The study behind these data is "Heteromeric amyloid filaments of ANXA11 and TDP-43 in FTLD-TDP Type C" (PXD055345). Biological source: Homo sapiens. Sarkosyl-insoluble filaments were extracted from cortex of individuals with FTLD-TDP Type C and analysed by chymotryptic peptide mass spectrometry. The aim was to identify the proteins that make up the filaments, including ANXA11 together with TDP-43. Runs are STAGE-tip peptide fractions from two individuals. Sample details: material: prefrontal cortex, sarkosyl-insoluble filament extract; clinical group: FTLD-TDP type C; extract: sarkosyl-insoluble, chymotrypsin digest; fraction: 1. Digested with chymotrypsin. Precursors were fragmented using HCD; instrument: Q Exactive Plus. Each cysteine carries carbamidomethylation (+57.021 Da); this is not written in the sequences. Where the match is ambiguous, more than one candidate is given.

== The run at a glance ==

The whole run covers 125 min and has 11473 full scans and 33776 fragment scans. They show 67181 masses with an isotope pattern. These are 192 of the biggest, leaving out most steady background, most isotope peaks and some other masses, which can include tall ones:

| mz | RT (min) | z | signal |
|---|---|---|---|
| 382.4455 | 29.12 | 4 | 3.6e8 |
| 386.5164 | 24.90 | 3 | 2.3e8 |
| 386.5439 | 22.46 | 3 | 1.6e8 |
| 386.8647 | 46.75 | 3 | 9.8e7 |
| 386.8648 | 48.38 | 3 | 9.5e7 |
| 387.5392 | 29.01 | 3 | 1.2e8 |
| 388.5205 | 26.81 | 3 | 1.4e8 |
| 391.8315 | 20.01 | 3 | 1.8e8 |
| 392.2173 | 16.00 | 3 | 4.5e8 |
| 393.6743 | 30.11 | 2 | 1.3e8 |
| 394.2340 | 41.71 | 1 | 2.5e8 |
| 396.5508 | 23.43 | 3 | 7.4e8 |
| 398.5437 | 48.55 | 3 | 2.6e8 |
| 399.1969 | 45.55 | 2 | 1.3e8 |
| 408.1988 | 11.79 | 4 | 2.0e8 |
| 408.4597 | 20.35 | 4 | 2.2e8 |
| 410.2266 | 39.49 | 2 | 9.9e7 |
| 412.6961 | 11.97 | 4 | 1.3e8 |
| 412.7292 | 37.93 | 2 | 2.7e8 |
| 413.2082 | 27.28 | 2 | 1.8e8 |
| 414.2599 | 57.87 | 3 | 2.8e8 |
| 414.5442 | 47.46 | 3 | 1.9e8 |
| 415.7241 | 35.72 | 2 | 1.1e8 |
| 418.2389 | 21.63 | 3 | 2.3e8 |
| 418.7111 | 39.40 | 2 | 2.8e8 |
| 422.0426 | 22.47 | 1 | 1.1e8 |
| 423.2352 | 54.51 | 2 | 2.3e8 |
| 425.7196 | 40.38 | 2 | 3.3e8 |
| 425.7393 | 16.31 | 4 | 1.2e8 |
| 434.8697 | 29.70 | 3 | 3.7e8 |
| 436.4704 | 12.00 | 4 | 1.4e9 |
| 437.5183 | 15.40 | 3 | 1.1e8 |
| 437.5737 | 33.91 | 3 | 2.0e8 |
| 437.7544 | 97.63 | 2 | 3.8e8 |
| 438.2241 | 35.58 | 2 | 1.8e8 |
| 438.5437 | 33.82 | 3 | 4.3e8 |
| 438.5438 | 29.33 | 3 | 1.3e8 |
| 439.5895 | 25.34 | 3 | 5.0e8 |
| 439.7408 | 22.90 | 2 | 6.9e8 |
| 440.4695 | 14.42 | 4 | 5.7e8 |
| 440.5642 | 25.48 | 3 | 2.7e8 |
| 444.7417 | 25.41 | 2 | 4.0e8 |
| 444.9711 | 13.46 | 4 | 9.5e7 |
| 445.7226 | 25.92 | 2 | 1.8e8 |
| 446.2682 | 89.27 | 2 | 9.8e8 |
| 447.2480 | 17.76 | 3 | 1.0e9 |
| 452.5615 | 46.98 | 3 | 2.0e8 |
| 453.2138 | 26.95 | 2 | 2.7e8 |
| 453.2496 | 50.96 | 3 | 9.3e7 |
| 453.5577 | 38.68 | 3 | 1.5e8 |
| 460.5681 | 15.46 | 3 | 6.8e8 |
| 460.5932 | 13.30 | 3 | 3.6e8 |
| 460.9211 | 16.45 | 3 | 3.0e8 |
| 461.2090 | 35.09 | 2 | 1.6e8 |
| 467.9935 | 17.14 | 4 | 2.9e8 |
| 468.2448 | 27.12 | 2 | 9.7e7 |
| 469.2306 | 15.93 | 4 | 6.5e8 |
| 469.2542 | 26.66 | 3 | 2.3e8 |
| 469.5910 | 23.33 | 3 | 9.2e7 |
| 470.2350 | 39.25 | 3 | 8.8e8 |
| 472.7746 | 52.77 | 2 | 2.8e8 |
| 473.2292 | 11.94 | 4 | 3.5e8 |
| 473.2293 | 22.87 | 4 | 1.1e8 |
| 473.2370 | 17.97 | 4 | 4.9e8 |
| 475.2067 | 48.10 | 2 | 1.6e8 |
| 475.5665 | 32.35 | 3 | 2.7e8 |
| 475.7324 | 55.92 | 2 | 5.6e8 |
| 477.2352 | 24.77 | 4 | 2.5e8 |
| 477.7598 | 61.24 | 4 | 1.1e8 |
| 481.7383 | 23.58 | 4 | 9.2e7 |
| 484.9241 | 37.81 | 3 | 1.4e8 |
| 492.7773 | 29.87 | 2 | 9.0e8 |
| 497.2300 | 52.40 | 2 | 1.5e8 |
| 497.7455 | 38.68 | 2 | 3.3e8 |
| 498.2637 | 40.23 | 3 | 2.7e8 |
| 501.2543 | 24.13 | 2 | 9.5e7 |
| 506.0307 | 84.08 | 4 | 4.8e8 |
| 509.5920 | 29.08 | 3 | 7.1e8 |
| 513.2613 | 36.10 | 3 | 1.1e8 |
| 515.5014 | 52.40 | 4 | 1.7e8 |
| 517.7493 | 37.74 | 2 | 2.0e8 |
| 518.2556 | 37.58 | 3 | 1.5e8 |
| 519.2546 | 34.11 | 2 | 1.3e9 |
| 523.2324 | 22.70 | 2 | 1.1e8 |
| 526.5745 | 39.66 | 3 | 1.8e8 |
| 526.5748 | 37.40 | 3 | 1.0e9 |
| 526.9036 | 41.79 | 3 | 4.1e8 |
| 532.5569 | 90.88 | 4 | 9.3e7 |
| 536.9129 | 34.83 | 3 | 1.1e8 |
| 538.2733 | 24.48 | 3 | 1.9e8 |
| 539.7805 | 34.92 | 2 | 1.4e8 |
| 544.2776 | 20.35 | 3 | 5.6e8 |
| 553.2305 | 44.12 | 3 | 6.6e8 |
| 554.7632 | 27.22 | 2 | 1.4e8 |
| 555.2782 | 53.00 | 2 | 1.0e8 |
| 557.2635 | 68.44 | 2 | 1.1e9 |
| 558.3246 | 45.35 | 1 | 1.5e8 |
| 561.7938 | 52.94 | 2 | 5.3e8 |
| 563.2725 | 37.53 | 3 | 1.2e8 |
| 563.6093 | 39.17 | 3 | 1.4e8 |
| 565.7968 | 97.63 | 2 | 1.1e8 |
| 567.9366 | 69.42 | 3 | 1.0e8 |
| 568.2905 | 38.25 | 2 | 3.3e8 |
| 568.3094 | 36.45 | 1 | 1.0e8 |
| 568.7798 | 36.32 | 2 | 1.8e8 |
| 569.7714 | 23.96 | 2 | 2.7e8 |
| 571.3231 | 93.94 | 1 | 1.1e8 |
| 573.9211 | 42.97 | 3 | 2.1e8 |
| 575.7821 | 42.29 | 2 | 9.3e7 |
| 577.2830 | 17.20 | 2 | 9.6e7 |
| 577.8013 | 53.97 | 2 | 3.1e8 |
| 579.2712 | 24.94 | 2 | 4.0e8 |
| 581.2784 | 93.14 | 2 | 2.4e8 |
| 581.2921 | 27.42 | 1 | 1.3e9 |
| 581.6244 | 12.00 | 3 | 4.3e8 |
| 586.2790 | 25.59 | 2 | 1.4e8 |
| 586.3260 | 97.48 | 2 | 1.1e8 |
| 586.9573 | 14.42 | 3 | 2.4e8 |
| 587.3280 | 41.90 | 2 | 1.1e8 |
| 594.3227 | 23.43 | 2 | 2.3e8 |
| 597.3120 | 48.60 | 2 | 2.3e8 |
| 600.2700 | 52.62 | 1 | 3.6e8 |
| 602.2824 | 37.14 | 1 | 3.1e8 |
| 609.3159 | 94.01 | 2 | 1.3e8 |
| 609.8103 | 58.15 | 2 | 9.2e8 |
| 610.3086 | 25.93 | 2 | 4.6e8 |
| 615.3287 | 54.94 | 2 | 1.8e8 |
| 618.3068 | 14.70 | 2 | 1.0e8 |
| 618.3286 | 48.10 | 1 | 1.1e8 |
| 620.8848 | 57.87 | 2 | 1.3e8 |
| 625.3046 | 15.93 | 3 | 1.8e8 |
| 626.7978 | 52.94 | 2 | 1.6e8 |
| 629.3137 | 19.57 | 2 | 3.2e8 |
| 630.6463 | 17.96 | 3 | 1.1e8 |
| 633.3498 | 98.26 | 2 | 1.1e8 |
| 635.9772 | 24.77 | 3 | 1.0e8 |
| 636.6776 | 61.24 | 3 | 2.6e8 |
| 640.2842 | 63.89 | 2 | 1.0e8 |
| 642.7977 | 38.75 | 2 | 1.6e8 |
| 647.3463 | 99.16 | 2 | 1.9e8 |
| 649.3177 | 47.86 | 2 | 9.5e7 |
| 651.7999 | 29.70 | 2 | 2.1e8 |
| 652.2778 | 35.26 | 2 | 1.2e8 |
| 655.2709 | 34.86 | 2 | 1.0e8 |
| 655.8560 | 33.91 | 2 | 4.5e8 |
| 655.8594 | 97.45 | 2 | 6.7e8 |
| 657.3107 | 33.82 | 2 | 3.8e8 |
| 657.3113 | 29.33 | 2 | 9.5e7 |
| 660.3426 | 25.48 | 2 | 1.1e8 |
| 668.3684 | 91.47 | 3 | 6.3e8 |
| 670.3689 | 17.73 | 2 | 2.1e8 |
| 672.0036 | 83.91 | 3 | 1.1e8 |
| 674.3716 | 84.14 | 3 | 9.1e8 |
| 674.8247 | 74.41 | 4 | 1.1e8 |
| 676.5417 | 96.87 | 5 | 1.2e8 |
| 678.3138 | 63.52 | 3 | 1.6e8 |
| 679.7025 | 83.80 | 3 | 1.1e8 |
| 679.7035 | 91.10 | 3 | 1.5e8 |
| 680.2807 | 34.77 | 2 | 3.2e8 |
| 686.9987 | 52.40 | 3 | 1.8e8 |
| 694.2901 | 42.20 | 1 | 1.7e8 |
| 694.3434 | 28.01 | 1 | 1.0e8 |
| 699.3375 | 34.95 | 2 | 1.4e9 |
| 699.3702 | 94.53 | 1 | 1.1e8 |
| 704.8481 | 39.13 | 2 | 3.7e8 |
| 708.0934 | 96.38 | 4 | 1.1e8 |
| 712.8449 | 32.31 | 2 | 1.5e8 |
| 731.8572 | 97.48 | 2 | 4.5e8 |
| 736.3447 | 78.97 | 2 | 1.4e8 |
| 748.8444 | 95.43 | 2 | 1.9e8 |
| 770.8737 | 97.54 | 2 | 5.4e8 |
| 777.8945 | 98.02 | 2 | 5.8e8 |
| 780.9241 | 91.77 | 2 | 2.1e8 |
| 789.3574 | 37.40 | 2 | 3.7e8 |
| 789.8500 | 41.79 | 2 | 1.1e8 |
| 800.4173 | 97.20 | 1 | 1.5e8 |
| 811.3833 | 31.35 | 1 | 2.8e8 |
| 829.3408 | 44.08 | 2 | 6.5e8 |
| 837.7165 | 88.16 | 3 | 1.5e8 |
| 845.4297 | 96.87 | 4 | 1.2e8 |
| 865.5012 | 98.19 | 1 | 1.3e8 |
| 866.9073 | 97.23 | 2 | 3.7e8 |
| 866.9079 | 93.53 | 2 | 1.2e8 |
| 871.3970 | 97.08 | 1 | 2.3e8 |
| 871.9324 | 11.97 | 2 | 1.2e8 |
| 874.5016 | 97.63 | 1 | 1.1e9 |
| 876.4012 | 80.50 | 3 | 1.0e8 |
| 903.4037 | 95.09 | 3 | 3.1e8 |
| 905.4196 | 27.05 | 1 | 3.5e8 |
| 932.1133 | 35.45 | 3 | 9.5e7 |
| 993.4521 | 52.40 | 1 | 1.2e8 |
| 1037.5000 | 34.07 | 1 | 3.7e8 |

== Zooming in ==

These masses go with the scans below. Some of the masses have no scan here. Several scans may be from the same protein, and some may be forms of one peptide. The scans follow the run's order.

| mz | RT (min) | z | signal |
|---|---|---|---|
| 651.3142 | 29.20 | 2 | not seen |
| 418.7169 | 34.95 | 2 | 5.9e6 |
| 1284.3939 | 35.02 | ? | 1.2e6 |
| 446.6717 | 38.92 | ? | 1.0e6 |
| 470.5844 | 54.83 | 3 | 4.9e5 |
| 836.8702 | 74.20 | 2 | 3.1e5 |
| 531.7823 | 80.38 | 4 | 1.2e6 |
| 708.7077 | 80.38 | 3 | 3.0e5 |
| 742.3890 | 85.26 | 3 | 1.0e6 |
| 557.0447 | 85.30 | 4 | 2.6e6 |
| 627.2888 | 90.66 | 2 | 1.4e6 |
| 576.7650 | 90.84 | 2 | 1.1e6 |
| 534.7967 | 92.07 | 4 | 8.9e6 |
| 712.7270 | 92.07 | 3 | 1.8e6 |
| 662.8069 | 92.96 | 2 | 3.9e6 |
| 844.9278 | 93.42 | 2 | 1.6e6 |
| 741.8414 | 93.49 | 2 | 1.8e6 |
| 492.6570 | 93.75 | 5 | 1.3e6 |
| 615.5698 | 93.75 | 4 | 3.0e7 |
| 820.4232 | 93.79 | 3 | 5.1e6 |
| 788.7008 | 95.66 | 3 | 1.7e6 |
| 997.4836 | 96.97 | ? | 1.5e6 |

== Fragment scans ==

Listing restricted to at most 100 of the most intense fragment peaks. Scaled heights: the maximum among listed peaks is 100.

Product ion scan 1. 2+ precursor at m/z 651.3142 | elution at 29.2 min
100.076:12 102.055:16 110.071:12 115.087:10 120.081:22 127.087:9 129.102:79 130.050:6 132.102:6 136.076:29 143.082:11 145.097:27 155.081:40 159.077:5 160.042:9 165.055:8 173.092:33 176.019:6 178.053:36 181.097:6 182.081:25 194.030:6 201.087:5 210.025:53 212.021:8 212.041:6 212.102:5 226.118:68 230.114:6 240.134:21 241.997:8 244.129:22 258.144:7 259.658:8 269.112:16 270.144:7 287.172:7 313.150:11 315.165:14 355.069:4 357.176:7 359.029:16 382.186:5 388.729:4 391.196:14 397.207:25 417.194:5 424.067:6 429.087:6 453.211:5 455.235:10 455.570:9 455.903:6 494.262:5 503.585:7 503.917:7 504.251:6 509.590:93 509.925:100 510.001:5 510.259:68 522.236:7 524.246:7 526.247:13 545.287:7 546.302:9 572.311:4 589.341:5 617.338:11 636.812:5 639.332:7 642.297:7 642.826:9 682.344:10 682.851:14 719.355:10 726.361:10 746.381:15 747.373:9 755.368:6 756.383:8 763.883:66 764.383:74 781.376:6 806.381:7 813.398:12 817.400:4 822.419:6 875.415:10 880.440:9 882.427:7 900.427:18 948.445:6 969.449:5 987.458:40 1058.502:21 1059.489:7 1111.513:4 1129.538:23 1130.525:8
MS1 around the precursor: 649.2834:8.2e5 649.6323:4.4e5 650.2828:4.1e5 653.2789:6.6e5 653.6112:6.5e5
Marked peaks: b3-H2O (226.118), b2-H2O (155.081), y9 (987.458), b2 (173.092), imm. Y (136.076), a2 (145.097), y1 (182.081), y3 (397.207), y11 (1129.538), b3 (244.129), y10 (1058.502), y8 (900.427), imm. E (102.055), y2 (269.112), b4 (315.165), y4 (526.247), y7 (813.398), y6 (726.361), y8-H2O (882.427), precursor-H2O 2+ (642.297), y5 (639.332), a4 (287.172), int(AAS) (230.114), int(AAS-H2O) (212.102), y9-H2O (969.449), int(SSLE) (417.194), y11-H2O (1111.513)
Matches:
  ATAASSSSLEKSY - near certain
Source protein: Actin, cytoplasmic 1 (ACTB, P60709) (or a close relative)

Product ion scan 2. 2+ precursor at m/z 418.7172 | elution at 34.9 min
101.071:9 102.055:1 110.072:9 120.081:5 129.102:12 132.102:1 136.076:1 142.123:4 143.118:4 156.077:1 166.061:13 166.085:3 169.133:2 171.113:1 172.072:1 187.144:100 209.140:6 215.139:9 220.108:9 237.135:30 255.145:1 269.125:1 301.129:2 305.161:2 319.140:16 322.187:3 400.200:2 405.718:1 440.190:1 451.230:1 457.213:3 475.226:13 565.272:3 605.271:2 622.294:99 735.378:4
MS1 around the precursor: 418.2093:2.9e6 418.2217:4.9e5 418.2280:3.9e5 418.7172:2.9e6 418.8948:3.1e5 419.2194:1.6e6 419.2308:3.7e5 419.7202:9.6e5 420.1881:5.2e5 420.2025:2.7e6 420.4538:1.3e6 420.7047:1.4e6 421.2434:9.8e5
Marked peaks: a2 (187.144), y5 (622.294), b2 (215.139), imm. F (120.081), int(IG-CO) (143.118), y6 (735.378), y4 (565.272), y2 (322.187), y1 (166.085), int(GNER) (457.213), y5-NH3 (605.271), y2-NH3 (305.161), y3 (451.230), int(IG) (171.113), int(GN) (172.072), imm. E (102.055)
Matches:
  TIGNERF - near certain
Source protein: Actin, cytoplasmic 1 (ACTB, P60709) (or a close relative)

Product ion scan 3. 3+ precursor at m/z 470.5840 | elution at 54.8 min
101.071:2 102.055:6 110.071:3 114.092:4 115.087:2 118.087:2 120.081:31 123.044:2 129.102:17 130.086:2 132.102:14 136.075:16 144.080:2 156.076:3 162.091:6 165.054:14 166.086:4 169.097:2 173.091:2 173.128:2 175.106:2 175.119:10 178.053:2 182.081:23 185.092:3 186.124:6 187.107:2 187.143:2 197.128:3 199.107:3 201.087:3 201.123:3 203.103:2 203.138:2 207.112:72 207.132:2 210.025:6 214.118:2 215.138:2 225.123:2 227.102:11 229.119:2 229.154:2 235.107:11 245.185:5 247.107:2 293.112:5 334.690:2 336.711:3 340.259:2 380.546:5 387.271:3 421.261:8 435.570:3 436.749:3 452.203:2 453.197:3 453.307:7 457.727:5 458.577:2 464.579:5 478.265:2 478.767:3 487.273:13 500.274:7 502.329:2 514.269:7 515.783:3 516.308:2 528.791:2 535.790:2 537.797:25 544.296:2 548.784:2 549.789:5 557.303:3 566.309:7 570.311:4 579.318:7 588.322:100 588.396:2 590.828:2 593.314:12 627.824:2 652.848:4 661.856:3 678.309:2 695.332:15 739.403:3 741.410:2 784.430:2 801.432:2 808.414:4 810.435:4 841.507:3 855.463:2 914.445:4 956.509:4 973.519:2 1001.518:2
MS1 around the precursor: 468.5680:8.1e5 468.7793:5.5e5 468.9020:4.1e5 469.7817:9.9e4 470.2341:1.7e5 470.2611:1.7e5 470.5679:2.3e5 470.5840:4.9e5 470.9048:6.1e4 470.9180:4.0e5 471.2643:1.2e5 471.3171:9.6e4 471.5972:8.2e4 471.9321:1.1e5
Marked peaks: y10 2+ (588.322), a2 (207.112), imm. F (120.081), y9 2+ (537.797), y8 2+ (487.273), b2 (235.107), y1 (175.119), y10-H2O 2+ (579.318), imm. E (102.055), precursor-H2O 3+ (464.579), y8-NH3 (956.509), y11-H2O 2+ (652.848), y5 2+ (336.711), y7 2+ (436.749), y3 (387.271), int(AE) (201.087), y11 2+ (661.856), int(TT-H2O) (185.092), y4 (516.308), int(TT-CO) (175.106), int(TT) (203.103), y6-NH3 (784.430), y9-H2O 2+ (528.791), y7-NH3 (855.463), int(TA) (173.091), y8-H2O 2+ (478.265)
Matches:
  SFTTTAEREIVR - near certain
Source protein: Actin, cytoplasmic 1 (ACTB, P60709) (or a close relative)

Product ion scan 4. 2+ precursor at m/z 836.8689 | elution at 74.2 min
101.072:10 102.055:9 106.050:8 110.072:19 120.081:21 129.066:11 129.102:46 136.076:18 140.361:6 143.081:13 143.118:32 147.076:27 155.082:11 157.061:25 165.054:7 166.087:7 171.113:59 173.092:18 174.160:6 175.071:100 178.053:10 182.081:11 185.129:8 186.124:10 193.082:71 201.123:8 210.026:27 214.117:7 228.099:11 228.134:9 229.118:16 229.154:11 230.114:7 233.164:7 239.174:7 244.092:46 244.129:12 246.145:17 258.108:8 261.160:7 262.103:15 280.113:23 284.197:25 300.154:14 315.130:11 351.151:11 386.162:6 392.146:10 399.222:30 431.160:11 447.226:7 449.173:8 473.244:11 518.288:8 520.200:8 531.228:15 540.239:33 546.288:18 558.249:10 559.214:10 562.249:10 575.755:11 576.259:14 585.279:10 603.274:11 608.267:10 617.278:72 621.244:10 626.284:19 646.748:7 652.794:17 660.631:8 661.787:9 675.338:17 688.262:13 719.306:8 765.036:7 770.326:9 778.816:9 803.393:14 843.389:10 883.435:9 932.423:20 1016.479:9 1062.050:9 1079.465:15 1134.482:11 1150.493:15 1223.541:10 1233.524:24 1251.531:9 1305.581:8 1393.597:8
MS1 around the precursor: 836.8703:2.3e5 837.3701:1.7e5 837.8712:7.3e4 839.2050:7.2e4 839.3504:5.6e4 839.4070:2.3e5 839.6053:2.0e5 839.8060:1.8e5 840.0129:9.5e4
Marked peaks: y2-H2O (175.071), y2 (193.082), b2 (171.113), a2 (143.118), b4 (399.222), b3 (284.197), b11-H2O (1233.524), y3 (280.113), imm. F (120.081), b8 (932.423), b5 (546.288), b6 (675.338), y3-H2O (262.103), b9 (1079.465), b10 (1150.493), y7-H2O (576.259), b7 (803.393), int(ALD) (300.154), int(ATA) (244.129), y4 (351.151), imm. Q (101.072), int(DFE) (392.146), imm. E (102.055), b11 (1251.531), y1 (106.050), b12-NH3 (1305.581), int(DFEQ) (520.200), int(EM[Oxidation]AT) (449.173), int(ALDF) (447.226), int(AAS) (230.114)
Matches:
  VALDFEQEM[Oxidation]ATAASSS - near certain
Source protein: Actin, cytoplasmic 1 (ACTB, P60709) (or a close relative)

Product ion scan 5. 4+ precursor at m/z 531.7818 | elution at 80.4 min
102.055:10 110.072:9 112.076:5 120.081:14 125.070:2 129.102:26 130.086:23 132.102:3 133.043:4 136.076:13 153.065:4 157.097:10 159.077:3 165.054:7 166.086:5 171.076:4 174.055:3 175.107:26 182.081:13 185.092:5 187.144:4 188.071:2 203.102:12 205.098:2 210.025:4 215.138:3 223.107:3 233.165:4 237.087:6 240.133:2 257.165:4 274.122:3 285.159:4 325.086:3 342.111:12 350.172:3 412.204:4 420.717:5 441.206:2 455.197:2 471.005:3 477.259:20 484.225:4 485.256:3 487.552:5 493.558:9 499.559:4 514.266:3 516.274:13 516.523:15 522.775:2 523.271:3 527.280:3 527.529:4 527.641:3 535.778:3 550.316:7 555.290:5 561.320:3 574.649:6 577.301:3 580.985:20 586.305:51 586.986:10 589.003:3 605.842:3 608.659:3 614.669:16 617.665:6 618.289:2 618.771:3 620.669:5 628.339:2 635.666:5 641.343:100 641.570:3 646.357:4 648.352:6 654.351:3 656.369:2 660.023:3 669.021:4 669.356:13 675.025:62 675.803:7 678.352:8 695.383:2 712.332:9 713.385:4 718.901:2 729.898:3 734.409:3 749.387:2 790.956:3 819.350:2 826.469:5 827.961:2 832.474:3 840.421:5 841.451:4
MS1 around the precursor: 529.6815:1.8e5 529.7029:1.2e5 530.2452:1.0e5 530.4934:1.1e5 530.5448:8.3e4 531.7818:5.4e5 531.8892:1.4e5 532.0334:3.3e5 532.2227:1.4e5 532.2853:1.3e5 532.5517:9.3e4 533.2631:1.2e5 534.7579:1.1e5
Marked peaks: y15 3+ (641.343), y16 3+ (675.025), b10 2+ (586.305), a2 (175.107), y7 2+ (477.259), imm. Y (136.076), y1 (182.081), b2 (203.102), y2 (342.111), imm. E (102.055), y5 (712.332), y14 3+ (617.665), b16 3+ (648.352), y13 3+ (574.649), b2-H2O (185.092), y6 2+ (420.717), y6 (840.421), y6-NH3 2+ (412.204), precursor-NH3 4+ (527.529), imm. C(cam) (133.043), precursor-H2O 4+ (527.280), b10-H2O 2+ (577.301), int(LC) (274.122), y11 2+ (718.901), y3 (455.197)
Matches:
  TTAEREIVRDIKEKLCY - near certain
Source protein: Actin, cytoplasmic 1 (ACTB, P60709) (or a close relative)

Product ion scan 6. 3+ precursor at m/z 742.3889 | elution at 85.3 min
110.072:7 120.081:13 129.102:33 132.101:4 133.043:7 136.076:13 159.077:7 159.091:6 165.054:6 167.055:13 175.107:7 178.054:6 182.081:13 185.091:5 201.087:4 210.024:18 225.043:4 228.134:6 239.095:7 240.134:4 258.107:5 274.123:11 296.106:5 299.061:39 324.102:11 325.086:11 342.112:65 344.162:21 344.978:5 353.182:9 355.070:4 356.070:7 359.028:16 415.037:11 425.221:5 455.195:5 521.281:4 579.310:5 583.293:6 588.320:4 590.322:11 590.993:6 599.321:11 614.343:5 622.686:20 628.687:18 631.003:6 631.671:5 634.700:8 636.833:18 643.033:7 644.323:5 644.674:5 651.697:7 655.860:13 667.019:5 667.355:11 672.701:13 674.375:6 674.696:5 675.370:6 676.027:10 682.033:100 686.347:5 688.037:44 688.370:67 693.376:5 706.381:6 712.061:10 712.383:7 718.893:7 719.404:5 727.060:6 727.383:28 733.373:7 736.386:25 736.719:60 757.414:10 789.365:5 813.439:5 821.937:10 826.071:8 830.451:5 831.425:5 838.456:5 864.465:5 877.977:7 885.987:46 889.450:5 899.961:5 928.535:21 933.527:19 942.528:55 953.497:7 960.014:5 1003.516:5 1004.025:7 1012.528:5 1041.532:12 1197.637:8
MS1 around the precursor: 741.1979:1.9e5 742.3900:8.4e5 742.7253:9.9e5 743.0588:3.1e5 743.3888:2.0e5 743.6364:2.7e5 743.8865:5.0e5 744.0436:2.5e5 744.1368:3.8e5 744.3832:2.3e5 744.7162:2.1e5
Relative to scan 5, the neutral mass is about 101.05 Da heavier. The peaks in common include that scan's y1, y2, y3 and y11 2+. Moved by the same mass, divided by the ion's charge: that scan's b10 2+ to 636.833 (b11 2+ here).
Marked peaks: y2 (342.112), precursor-NH3 3+ (736.719), b16 2+ (942.528), b15 2+ (885.987), precursor-H2O 3+ (736.386), b16-H2O 2+ (933.527), b11 2+ (636.833), imm. Y (136.076), y1 (182.081), y2-H2O (324.102), b14 2+ (821.937), b13 2+ (757.414), a2 (175.107), imm. C(cam) (133.043), y11 2+ (718.893), y16-NH3 2+ 13C (1004.025), y7 (953.497), y4 (583.293), b7 (789.365), b2-H2O (185.091), y16-NH3 2+ (1003.516), b14-NH3 2+ (813.439), y3 (455.195), b10 2+ (579.310), b12 2+ (693.376)
Matches:
  TTTAEREIVRDIKEKLCY - near certain
Source protein: Actin, cytoplasmic 1 (ACTB, P60709) (or a close relative)

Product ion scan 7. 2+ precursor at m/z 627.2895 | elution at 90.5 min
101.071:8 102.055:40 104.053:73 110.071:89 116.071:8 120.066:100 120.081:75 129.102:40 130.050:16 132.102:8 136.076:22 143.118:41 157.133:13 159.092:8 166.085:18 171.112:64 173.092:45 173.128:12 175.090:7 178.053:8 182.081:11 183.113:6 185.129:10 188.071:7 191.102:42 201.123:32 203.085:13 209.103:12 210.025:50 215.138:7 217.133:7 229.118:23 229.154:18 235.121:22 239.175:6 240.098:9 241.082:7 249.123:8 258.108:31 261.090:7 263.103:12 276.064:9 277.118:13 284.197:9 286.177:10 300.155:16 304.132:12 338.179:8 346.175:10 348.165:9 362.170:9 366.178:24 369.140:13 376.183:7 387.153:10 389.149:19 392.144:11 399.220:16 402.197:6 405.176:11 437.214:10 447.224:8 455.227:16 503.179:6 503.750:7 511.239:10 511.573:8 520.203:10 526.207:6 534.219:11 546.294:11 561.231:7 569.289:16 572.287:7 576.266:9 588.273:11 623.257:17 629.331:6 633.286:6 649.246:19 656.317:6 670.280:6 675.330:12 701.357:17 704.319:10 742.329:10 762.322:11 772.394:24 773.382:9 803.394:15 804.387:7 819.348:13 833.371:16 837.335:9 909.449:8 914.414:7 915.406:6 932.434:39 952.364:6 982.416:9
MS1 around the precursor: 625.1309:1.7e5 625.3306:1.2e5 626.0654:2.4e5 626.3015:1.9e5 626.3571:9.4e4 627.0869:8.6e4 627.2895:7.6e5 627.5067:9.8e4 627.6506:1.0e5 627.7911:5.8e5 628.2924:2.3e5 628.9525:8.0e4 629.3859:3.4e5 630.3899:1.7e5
Relative to scan 4, the neutral mass is about 419.16 Da lighter. Shared peaks include that scan's b2, b3, b4, b5, b6, b7 and b8.
Marked peaks: y1 (120.066), imm. F (120.081), imm. M (104.053), b2 (171.112), y2-H2O (173.092), y2 (191.102), a2 (143.118), y1-H2O (102.055), b8 (932.434), int(QEM) (389.149), int(ALD) (300.155), b4 (399.220), b7 (803.394), int(EQE-H2O) (369.140), b6 (675.330), y3-H2O (304.132), b5 (546.294), int(FEQE) (534.219), int(FEQ) (405.176), int(DFE) (392.144), int(EQE) (387.153), int(DFEQ) (520.203), b3 (284.197), y7-H2O (837.335), imm. Q (101.071), int(ALDF) (447.224), int(LDF) (376.183), b8-H2O (914.414), y5-H2O (561.231), y8-H2O (952.364), b8-NH3 (915.406)
Matches:
  VALDFEQEMAT - near certain
Source protein: Actin, cytoplasmic 1 (ACTB, P60709) (or a close relative)

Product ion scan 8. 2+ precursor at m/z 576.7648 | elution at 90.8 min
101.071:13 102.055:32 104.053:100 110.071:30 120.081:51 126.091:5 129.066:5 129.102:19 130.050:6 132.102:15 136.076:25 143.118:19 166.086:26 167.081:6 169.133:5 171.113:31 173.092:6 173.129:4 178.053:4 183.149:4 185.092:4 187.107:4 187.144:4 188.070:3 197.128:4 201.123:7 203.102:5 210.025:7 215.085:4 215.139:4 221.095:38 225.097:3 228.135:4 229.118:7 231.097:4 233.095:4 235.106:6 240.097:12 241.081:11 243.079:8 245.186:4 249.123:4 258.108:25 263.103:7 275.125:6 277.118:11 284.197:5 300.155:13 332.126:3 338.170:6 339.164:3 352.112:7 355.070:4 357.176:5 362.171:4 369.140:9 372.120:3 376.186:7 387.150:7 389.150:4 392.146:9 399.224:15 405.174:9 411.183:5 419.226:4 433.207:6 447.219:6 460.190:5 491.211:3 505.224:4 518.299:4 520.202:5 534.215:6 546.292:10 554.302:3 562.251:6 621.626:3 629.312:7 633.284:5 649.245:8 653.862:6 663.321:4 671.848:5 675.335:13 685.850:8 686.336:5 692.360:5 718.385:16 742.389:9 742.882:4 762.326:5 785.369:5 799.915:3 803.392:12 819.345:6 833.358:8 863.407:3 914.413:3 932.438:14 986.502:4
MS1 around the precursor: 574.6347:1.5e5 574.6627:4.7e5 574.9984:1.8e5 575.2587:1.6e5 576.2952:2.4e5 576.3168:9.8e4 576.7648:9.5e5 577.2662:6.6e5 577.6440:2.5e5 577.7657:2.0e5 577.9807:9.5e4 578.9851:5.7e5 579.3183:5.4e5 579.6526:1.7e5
Relative to scan 7, the neutral mass is about 101.05 Da lighter. Shared peaks include scan 7's b2, b3, b4, b5, b6, b7 and b8.
Marked peaks: imm. M (104.053), imm. F (120.081), y2 (221.095), imm. E (102.055), b2 (171.113), a2 (143.118), b4 (399.224), b8 (932.438), imm. Q (101.071), b6 (675.335), int(ALD) (300.155), b7 (803.392), b5 (546.292), int(FEQ) (405.174), int(EQE-H2O) (369.140), int(DFE) (392.146), int(LDF) (376.186), int(EQE) (387.150), int(DFEQ) (520.202), b3 (284.197), y4-H2O (460.190), a5 (518.299), int(QEM) (389.150), y3-H2O (332.126)
Matches:
  VALDFEQEMA - near certain
Source protein: Actin, cytoplasmic 1 (ACTB, P60709) (or a close relative)

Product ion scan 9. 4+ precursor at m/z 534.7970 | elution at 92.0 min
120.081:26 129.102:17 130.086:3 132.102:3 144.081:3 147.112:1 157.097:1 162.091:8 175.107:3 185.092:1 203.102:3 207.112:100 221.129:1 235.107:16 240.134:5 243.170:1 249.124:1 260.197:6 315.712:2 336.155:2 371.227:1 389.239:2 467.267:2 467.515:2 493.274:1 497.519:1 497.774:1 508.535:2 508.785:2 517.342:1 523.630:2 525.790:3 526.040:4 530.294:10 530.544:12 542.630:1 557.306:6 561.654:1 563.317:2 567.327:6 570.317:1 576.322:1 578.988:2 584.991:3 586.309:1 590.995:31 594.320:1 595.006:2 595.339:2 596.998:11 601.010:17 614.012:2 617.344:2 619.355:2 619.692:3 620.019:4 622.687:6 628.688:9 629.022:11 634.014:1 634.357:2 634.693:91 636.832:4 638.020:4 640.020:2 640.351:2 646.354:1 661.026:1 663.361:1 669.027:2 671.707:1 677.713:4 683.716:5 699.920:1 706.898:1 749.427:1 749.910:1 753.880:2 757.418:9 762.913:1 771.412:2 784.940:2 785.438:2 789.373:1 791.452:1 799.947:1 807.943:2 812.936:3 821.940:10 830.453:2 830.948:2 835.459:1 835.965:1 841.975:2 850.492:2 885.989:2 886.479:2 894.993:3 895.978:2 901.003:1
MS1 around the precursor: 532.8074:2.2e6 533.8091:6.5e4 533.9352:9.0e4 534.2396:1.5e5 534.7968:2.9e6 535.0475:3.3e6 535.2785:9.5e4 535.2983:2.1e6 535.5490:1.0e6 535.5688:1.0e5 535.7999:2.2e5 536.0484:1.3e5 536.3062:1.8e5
Against scan 3, this peptide measures about 726.43 Da heavier. Recurring here: that scan's b2. Shifted by that mass, divided by the ion's charge: scan 3's y5 2+ to 699.920 (y11 2+ here), y8 2+ to 850.492 (y14 2+ here), y9 2+ to 901.003 (y15 2+ here).
Marked peaks: a2 (207.112), y16 3+ (634.693), imm. F (120.081), y15 3+ (601.010), b2 (235.107), precursor-NH3 4+ (530.544), precursor-H2O 4+ (530.294), y14 3+ (567.327), y2 (260.197), y17 3+ (683.716), int(TT-CO) (175.107), int(TT) (203.102), y1 (132.102), y14 2+ (850.492), b13 2+ (753.880), y5 2+ (315.712), y14-NH3 2+ (841.975), b17 3+ (669.027), y3 (389.239), b3 (336.155), int(FT-CO) (221.129), int(TT-H2O) (185.092), y3-H2O (371.227), y13-NH3 2+ (791.452), y15 2+ (901.003), int(FT) (249.124), y2-NH3 (243.170), y11 2+ (699.920)
Matches:
  SFTTTAEREIVRDIKEKL - near certain
Source protein: Actin, cytoplasmic 1 (ACTB, P60709) (or a close relative)

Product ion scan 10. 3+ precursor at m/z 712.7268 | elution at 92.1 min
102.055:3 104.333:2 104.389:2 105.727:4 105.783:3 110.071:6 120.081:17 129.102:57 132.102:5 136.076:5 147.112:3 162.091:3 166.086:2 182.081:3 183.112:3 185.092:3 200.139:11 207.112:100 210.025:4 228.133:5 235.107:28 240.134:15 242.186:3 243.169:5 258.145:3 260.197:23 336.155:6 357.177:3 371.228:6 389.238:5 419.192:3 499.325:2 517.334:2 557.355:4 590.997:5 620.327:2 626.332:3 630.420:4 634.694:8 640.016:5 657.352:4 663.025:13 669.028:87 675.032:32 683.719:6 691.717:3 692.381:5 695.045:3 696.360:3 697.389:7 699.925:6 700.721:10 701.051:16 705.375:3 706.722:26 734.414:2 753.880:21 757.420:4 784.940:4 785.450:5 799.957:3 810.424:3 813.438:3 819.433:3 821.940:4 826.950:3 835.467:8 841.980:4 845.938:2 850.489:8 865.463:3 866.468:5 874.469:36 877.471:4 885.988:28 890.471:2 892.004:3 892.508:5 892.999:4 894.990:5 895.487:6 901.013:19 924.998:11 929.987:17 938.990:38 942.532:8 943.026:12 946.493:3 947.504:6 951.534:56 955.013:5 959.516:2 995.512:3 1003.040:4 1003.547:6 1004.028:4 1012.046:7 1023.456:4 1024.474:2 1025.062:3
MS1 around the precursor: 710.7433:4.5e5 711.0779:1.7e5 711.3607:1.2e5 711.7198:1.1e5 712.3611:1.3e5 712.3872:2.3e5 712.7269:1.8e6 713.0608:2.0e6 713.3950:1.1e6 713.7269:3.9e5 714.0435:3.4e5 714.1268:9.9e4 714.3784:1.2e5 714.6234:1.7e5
Same neutral mass as scan 9, at another charge and at about the same time. Shared peaks include scan 9's y1, y2, y3, y11 2+, y14 2+, y15 2+, y16 3+ and y17 3+.
Marked peaks: a2 (207.112), y16 2+ (951.534), b16 2+ (938.990), b15 2+ (874.469), b2 (235.107), precursor-H2O 3+ (706.722), y2 (260.197), b13 2+ (753.880), y15 2+ (901.013), b16-H2O 2+ (929.987), imm. F (120.081), int(KE-H2O) (240.134), y16-NH3 2+ (943.026), y16-H2O 2+ (942.532), y14 2+ (850.489), y16 3+ (634.694), y3-H2O (371.228), b17 2+ 13C (1003.547), y17 3+ (683.719), b3 (336.155), y11 2+ (699.925), y15-NH3 2+ (892.508), y2-NH3 (243.169), y1 (132.102), y3 (389.238), y9 2+ (557.355), y14-NH3 2+ (841.980), y5 (630.420), b17 2+ (1003.040), int(KE) (258.145), y13 2+ (799.957), b12 2+ (696.360), imm. E (102.055), y15-H2O 2+ (892.004), b4-H2O (419.192), y2-H2O (242.186), y17 2+ (1025.062), b14 2+ (810.424), b15-H2O 2+ (865.463), y4 (517.334), y4-H2O (499.325)
Matches:
  SFTTTAEREIVRDIKEKL - near certain
Source protein: Actin, cytoplasmic 1 (ACTB, P60709) (or a close relative)

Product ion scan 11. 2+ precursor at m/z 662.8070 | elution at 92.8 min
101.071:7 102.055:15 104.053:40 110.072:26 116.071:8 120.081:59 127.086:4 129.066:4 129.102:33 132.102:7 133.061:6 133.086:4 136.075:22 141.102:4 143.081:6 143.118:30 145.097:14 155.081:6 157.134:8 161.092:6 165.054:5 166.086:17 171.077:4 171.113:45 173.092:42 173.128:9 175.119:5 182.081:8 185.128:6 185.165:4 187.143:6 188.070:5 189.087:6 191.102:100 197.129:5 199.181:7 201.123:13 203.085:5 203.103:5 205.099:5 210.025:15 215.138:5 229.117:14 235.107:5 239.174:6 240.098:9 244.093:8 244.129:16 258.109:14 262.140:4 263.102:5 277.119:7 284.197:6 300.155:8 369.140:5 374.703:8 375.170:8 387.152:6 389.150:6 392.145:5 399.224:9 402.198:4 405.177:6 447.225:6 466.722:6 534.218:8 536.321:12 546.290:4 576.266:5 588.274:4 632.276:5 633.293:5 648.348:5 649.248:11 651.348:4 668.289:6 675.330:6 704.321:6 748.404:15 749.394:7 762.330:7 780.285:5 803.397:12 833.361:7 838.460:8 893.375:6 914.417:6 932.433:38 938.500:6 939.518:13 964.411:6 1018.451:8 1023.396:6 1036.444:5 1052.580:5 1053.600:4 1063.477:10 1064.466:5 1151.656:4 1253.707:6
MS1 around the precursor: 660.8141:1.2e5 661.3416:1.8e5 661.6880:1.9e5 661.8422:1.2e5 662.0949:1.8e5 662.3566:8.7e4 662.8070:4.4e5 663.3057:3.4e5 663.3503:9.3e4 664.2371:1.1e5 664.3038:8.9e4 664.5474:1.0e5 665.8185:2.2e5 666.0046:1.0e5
Relative to scan 7, the neutral mass is about 71.04 Da heavier. Recurring here: that scan's b2, b3, b4, b5, b6, b7 and b8. Shifted by that mass: that scan's y1 to 191.102 (y2 here), y2 to 262.140 (y3 here).
Marked peaks: y2 (191.102), imm. F (120.081), b2 (171.113), y2-H2O (173.092), imm. M (104.053), b8 (932.433), a2 (143.118), y3-H2O (244.129), imm. E (102.055), int(EQ) (258.109), int(LD) (229.117), int(LD-CO) (201.123), b7 (803.397), b9 (1063.477), b4 (399.224), int(EQ-H2O) (240.098), int(ALD) (300.155), int(AL-CO) (157.134), int(FEQE) (534.218), y4-H2O (375.170), imm. Q (101.071), int(FE) (277.119), int(AL) (185.128), b6 (675.330), int(QEM) (389.150), b3 (284.197), int(FEQ) (405.177), int(ALDF) (447.225), int(EQE) (387.152), b8-H2O (914.417), y6-H2O (632.276), int(DF-CO) (235.107), int(EQE-H2O) (369.140), int(DF) (263.102), int(DFE) (392.145), int(MA) (203.085), y3 (262.140), b5 (546.290)
Matches:
  VALDFEQEMATA - near certain
Source protein: Actin, cytoplasmic 1 (ACTB, P60709) (or a close relative)

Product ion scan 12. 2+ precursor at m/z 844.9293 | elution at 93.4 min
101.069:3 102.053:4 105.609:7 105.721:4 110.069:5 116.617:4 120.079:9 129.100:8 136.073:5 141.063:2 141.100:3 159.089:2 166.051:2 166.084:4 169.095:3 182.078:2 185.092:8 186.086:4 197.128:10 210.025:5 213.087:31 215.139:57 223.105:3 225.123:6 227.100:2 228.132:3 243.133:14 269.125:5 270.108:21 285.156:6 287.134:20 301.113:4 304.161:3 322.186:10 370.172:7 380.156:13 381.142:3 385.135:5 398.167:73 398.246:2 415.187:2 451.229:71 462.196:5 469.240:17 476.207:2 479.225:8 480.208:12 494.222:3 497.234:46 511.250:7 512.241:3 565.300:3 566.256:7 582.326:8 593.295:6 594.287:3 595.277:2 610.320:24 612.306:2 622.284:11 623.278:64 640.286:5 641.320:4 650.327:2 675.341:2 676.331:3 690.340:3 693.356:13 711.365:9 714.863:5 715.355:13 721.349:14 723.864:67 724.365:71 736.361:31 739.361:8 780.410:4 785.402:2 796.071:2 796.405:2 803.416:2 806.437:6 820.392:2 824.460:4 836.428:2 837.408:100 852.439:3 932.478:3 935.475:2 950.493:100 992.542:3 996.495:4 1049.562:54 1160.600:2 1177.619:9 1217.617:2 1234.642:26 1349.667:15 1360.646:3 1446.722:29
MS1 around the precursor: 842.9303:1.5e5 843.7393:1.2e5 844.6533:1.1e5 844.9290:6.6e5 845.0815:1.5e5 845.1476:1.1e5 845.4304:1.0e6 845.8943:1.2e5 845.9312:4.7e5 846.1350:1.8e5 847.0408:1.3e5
Compared with scan 2, the neutral mass is about 852.42 Da heavier. The peaks in common include scan 2's y1, y2 and y3.
Marked peaks: y7 (837.408), y8 (950.493), int(PDGQ) (398.167), y3 (451.229), y13 2+ 13C (724.365), y13 2+ (723.864), y5 (623.278), a2 (215.139), y9 (1049.562), int(PDGQV) (497.234), int(PD) (213.087), y6 (736.361), y13 (1446.722), y11 (1234.642), int(PDGQVI) (610.320), int(PDG) (270.108), y12 (1349.667), b2 (243.133), b7-H2O (721.349), y13-NH3 2+ (715.355), b6-H2O (622.284), y2 (322.186), imm. F (120.079), y10 (1177.619), a7 (711.365), b7 (739.361), int(PD-CO) (185.092), y4 (566.256), int(GQV) (285.156), b2-H2O (225.123), y13-H2O 2+ (714.863), b6 (640.286), y1 (166.084), y14 2+ (780.410), int(DGQ) (301.113), int(GQ) (186.086), a1 (102.053), b8 (852.439), b5-H2O (494.222), int(QV) (228.132), y8-H2O (932.478), imm. Q (101.069), y12 2+ (675.341), y11-NH3 (1217.617), b9-H2O (935.475), y10-NH3 (1160.600)
Matches:
  ELPDGQVITIGN[Deamidated]ERF - near certain
Source protein: Actin, cytoplasmic 1 (ACTB, P60709) (or a close relative)

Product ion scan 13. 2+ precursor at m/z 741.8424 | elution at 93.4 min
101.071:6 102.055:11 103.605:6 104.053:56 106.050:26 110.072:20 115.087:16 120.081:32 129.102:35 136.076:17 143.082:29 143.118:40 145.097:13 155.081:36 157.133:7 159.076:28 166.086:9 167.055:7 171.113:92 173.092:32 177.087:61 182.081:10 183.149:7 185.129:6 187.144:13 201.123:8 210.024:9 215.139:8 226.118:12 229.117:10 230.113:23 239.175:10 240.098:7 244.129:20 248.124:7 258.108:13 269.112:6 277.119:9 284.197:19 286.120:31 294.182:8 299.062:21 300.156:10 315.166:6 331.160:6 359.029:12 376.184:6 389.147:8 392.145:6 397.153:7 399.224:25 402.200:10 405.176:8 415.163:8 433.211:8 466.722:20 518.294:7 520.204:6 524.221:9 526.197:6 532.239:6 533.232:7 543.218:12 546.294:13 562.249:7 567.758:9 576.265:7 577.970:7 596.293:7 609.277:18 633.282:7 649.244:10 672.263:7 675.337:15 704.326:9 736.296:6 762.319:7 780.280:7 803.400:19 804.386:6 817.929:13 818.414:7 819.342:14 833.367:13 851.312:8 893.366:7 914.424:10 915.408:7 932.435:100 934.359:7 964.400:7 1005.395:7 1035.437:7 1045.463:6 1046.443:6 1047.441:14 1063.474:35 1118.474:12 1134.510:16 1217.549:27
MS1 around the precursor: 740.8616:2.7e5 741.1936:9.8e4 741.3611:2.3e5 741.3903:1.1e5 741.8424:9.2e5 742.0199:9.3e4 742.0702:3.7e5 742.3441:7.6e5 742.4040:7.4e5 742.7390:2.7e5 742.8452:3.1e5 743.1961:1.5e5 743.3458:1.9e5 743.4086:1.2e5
Relative to scan 11, this peptide measures about 158.07 Da heavier. The peaks in common include scan 11's b2, b3, b4, b5, b6, b7, b8 and b9.
Marked peaks: b8 (932.435), b2 (171.113), y2 (177.087), imm. M (104.053), a2 (143.118), int(AT-H2O) (155.081), b9 (1063.474), imm. F (120.081), int(AT) (173.092), int(AA) (143.082), y2-H2O (159.076), b11-H2O (1217.549), y1 (106.050), b4 (399.224), y3-H2O (230.113), int(ATA) (244.129), b7 (803.400), b3 (284.197), int(AA-CO) (115.087), b10 (1134.510), b6 (675.337), int(AT-CO) (145.097), int(EQ) (258.108), b5 (546.294), int(ATA-H2O) (226.118), imm. E (102.055), int(LD) (229.117), b8-H2O (914.424), y5-H2O (402.200), int(ALD) (300.156), int(FE) (277.119), int(QEM) (389.147), int(LD-CO) (201.123), int(FEQ) (405.176), a5 (518.294), int(AL-CO) (157.133), y6-H2O (533.232), int(EQ-H2O) (240.098), y3 (248.124), b8-NH3 (915.408), imm. Q (101.071), b9-H2O (1045.463), int(DFE) (392.145), int(AL) (185.129), int(DFEQ) (520.204), y4-H2O (331.160), int(ATAA) (315.166), int(LDF) (376.184), b9-NH3 (1046.443)
Matches:
  VALDFEQEMATAAS - near certain
Source protein: Actin, cytoplasmic 1 (ACTB, P60709) (or a close relative)

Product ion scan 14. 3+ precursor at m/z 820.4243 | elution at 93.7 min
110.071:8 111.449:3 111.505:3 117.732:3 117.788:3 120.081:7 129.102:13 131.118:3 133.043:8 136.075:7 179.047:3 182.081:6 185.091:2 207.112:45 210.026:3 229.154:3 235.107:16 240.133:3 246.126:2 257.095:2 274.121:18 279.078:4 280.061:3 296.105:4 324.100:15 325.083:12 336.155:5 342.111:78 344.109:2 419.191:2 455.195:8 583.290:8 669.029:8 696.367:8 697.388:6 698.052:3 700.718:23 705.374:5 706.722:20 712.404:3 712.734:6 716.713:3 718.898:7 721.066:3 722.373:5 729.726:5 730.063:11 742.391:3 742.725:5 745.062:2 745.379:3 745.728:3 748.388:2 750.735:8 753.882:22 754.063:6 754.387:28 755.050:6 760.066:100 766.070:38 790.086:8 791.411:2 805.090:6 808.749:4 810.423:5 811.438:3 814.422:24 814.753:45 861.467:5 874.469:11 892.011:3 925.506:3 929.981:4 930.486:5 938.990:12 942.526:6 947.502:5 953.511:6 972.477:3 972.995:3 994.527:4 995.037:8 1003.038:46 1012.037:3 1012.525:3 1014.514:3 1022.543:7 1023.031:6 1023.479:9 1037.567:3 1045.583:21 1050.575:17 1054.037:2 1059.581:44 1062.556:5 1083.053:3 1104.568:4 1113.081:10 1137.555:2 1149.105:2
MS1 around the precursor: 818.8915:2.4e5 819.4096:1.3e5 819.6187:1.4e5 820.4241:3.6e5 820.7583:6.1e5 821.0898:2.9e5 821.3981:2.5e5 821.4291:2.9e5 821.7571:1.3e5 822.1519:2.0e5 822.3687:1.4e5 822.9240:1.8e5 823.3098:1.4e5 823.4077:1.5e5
Against scan 6, the neutral mass is about 234.11 Da heavier. Recurring here: scan 6's y1, y2, y3, y4, y7 and y11 2+. Moved by the same mass, divided by the ion's charge: that scan's b7 to 1023.479 (b9 here), b10 2+ to 696.367 (b12 2+ here), b11 2+ to 753.882 (b13 2+ here), b12 2+ to 810.423 (b14 2+ here), b13 2+ to 874.469 (b15 2+ here).
Marked peaks: y2 (342.111), b17 2+ (1003.038), a2 (207.112), precursor-NH3 3+ (814.753), b18 2+ (1059.581), b13 2+ 13C (754.387), precursor-H2O 3+ (814.422), b13 2+ (753.882), int(LC) (274.121), b18-H2O 2+ (1050.575), b2 (235.107), y2-H2O (324.100), b16 2+ (938.990), b15 2+ (874.469), y18 2+ (1113.081), b9 (1023.479), y3 (455.195), b17-NH3 2+ 13C (995.037), b12 2+ (696.367), imm. C(cam) (133.043), y4 (583.290), imm. Y (136.075), imm. F (120.081), y11 2+ (718.898), y7 (953.511), y1 (182.081), y13 2+ (861.467), b16-NH3 2+ (930.486), y18 3+ 13C (742.725), b3 (336.155), b14 2+ (810.423), y17 2+ (1062.556), y18-NH3 2+ (1104.568), b16-H2O 2+ (929.981), b17-NH3 2+ (994.527), y18 3+ (742.391), y16 2+ (1012.037), int(LC-CO) (246.126), y19 3+ (791.411), b4-H2O (419.191), y17-NH3 2+ (1054.037)
Matches:
  SFTTTAEREIVRDIKEKLCY - near certain
Source protein: Actin, cytoplasmic 1 (ACTB, P60709) (or a close relative)

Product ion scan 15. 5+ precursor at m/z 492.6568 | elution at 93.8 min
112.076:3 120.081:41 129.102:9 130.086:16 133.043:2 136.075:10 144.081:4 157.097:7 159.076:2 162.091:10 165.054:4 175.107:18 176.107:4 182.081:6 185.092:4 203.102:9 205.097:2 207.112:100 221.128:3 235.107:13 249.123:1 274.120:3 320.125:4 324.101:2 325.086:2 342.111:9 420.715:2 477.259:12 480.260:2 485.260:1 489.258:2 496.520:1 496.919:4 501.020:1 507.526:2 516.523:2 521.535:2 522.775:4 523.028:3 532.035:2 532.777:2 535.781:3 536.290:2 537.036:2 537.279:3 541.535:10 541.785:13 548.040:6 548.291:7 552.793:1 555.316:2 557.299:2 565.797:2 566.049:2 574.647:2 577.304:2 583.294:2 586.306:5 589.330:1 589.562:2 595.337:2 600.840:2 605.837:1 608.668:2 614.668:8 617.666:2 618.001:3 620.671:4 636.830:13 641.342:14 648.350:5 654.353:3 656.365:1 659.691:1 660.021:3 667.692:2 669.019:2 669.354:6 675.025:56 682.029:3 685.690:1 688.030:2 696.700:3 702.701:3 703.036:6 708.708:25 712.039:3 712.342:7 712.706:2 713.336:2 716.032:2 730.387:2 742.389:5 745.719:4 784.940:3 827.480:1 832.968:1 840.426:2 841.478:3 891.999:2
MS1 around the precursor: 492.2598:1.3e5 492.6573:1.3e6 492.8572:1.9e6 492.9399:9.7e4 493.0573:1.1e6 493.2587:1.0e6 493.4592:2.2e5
Same neutral mass as scan 14, at another charge and at about the same time. Recurring here: scan 14's b2, y1, y2, y4 and y18 3+.
Marked peaks: a2 (207.112), y16 3+ (675.025), imm. F (120.081), y17 3+ (708.708), int(TT-CO) (175.107), y15 3+ (641.342), b2 (235.107), y7 2+ (477.259), imm. Y (136.075), int(TT) (203.102), y2 (342.111), y1 (182.081), y18 3+ (742.389), int(TT-H2O) (185.092), y14 3+ 13C (618.001), int(FT-CO) (221.128), int(LC) (274.120), y13 3+ (574.647), y6 2+ (420.715), y6 (840.426), y2-H2O (324.101), y4 (583.294), y14 3+ (617.666), imm. C(cam) (133.043), int(FT) (249.123)
Matches:
  SFTTTAEREIVRDIKEKLCY - near certain
Source protein: Actin, cytoplasmic 1 (ACTB, P60709) (or a close relative)

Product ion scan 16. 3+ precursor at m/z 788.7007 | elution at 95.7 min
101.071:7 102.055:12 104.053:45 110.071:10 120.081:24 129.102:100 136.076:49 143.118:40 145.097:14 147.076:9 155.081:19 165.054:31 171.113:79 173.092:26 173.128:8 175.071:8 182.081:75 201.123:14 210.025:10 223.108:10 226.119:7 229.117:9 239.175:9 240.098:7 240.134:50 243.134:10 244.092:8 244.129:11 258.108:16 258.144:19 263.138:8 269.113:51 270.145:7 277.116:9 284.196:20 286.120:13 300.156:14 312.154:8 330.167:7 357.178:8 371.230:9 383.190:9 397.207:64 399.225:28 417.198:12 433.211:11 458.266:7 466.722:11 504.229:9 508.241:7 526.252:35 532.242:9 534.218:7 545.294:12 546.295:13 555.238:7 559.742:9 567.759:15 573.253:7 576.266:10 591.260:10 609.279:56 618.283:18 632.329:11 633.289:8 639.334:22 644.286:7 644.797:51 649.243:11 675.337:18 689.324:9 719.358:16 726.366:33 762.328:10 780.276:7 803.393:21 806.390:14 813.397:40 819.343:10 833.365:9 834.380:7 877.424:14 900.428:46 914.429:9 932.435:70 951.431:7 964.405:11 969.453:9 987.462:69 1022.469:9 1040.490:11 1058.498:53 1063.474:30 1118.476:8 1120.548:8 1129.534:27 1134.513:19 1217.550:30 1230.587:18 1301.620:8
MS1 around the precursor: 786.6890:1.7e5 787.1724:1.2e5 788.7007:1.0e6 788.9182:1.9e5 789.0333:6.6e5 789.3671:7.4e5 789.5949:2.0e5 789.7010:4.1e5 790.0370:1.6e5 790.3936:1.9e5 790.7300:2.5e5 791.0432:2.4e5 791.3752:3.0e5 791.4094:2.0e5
Against scan 13, this peptide measures about 881.41 Da heavier. Recurring here: that scan's b3, b4, b5, b6, b7, b8, b9 and b10. Shifted by that mass: that scan's y1 to 987.462 (y9 here), y2 to 1058.498 (y10 here), y3 to 1129.534 (y11 here).
Marked peaks: b2 (171.113), y1 (182.081), b8 (932.435), y9 (987.462), y3 (397.207), y10 (1058.498), y2 (269.113), int(EK-H2O) (240.134), imm. Y (136.076), y8 (900.428), imm. M (104.053), y7 (813.397), a2 (143.118), y4 (526.252), y6 (726.366), b11-H2O (1217.550), b9 (1063.474), b4 (399.225), y11 (1129.534), int(AT) (173.092), imm. F (120.081), y5 (639.334), b7 (803.393), b3 (284.196), int(AT-H2O) (155.081), b10 (1134.513), int(EK) (258.144), y12 (1230.587), b6 (675.337), int(EQ) (258.108), int(AT-CO) (145.097), int(SL) (201.123), int(ALD) (300.156), b5 (546.295), imm. E (102.055), int(SSLE) (417.198), int(ATA) (244.129), y10-H2O (1040.490), int(LE) (243.134), b8-H2O (914.429), int(FE) (277.116), int(SS-CO) (147.076), y9-H2O (969.453), int(LD) (229.117), a4 (371.230), y13 (1301.620), int(SS) (175.071), int(SLE-H2O) (312.154), int(SL-CO) (173.128), y4-H2O (508.241), int(SLE) (330.167), int(ATA-H2O) (226.119), int(EQ-H2O) (240.098), int(FEQE) (534.218), imm. Q (101.071)
Matches:
  VALDFEQEMATAASSSSLEKSY - near certain
Source protein: Actin, cytoplasmic 1 (ACTB, P60709) (or a close relative)

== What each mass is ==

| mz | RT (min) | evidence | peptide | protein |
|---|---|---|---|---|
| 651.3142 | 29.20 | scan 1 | ATAASSSSLEKSY | ACTB (or a close relative) |
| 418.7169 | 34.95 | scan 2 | TIGNERF | ACTB (or a close relative) |
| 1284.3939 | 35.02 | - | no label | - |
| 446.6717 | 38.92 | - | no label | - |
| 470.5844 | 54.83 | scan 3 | SFTTTAEREIVR | ACTB (or a close relative) |
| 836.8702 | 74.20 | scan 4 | VALDFEQEM[Oxidation]ATAASSS | ACTB (or a close relative) |
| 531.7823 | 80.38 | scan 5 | TTAEREIVRDIKEKLCY | ACTB (or a close relative) |
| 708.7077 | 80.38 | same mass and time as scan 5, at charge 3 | TTAEREIVRDIKEKLCY | ACTB (or a close relative) |
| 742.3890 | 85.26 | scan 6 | TTTAEREIVRDIKEKLCY | ACTB (or a close relative) |
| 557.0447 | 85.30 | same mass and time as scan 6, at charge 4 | TTTAEREIVRDIKEKLCY | ACTB (or a close relative) |
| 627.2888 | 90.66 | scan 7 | VALDFEQEMAT | ACTB (or a close relative) |
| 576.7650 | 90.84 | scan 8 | VALDFEQEMA | ACTB (or a close relative) |
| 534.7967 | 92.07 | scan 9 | SFTTTAEREIVRDIKEKL | ACTB (or a close relative) |
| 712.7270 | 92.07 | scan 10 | SFTTTAEREIVRDIKEKL | ACTB (or a close relative) |
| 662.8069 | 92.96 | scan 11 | VALDFEQEMATA | ACTB (or a close relative) |
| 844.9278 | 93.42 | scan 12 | ELPDGQVITIGN[Deamidated]ERF | ACTB (or a close relative) |
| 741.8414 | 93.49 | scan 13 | VALDFEQEMATAAS | ACTB (or a close relative) |
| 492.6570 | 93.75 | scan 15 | SFTTTAEREIVRDIKEKLCY | ACTB (or a close relative) |
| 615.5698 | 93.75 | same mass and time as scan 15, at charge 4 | SFTTTAEREIVRDIKEKLCY | ACTB (or a close relative) |
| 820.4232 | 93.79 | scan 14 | SFTTTAEREIVRDIKEKLCY | ACTB (or a close relative) |
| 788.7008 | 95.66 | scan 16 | VALDFEQEMATAASSSSLEKSY | ACTB (or a close relative) |
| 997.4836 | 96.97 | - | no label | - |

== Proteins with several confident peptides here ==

- Scans 1, 2, 3, 4, 5, 6, 7, 8, 9, 10, 11, 12, 13, 14, 15 and 16: 14 peptides of Actin, cytoplasmic 1 (ACTB, P60709). These scans cover residues 199-255 of its 375 residues. Each could also come from a close relative.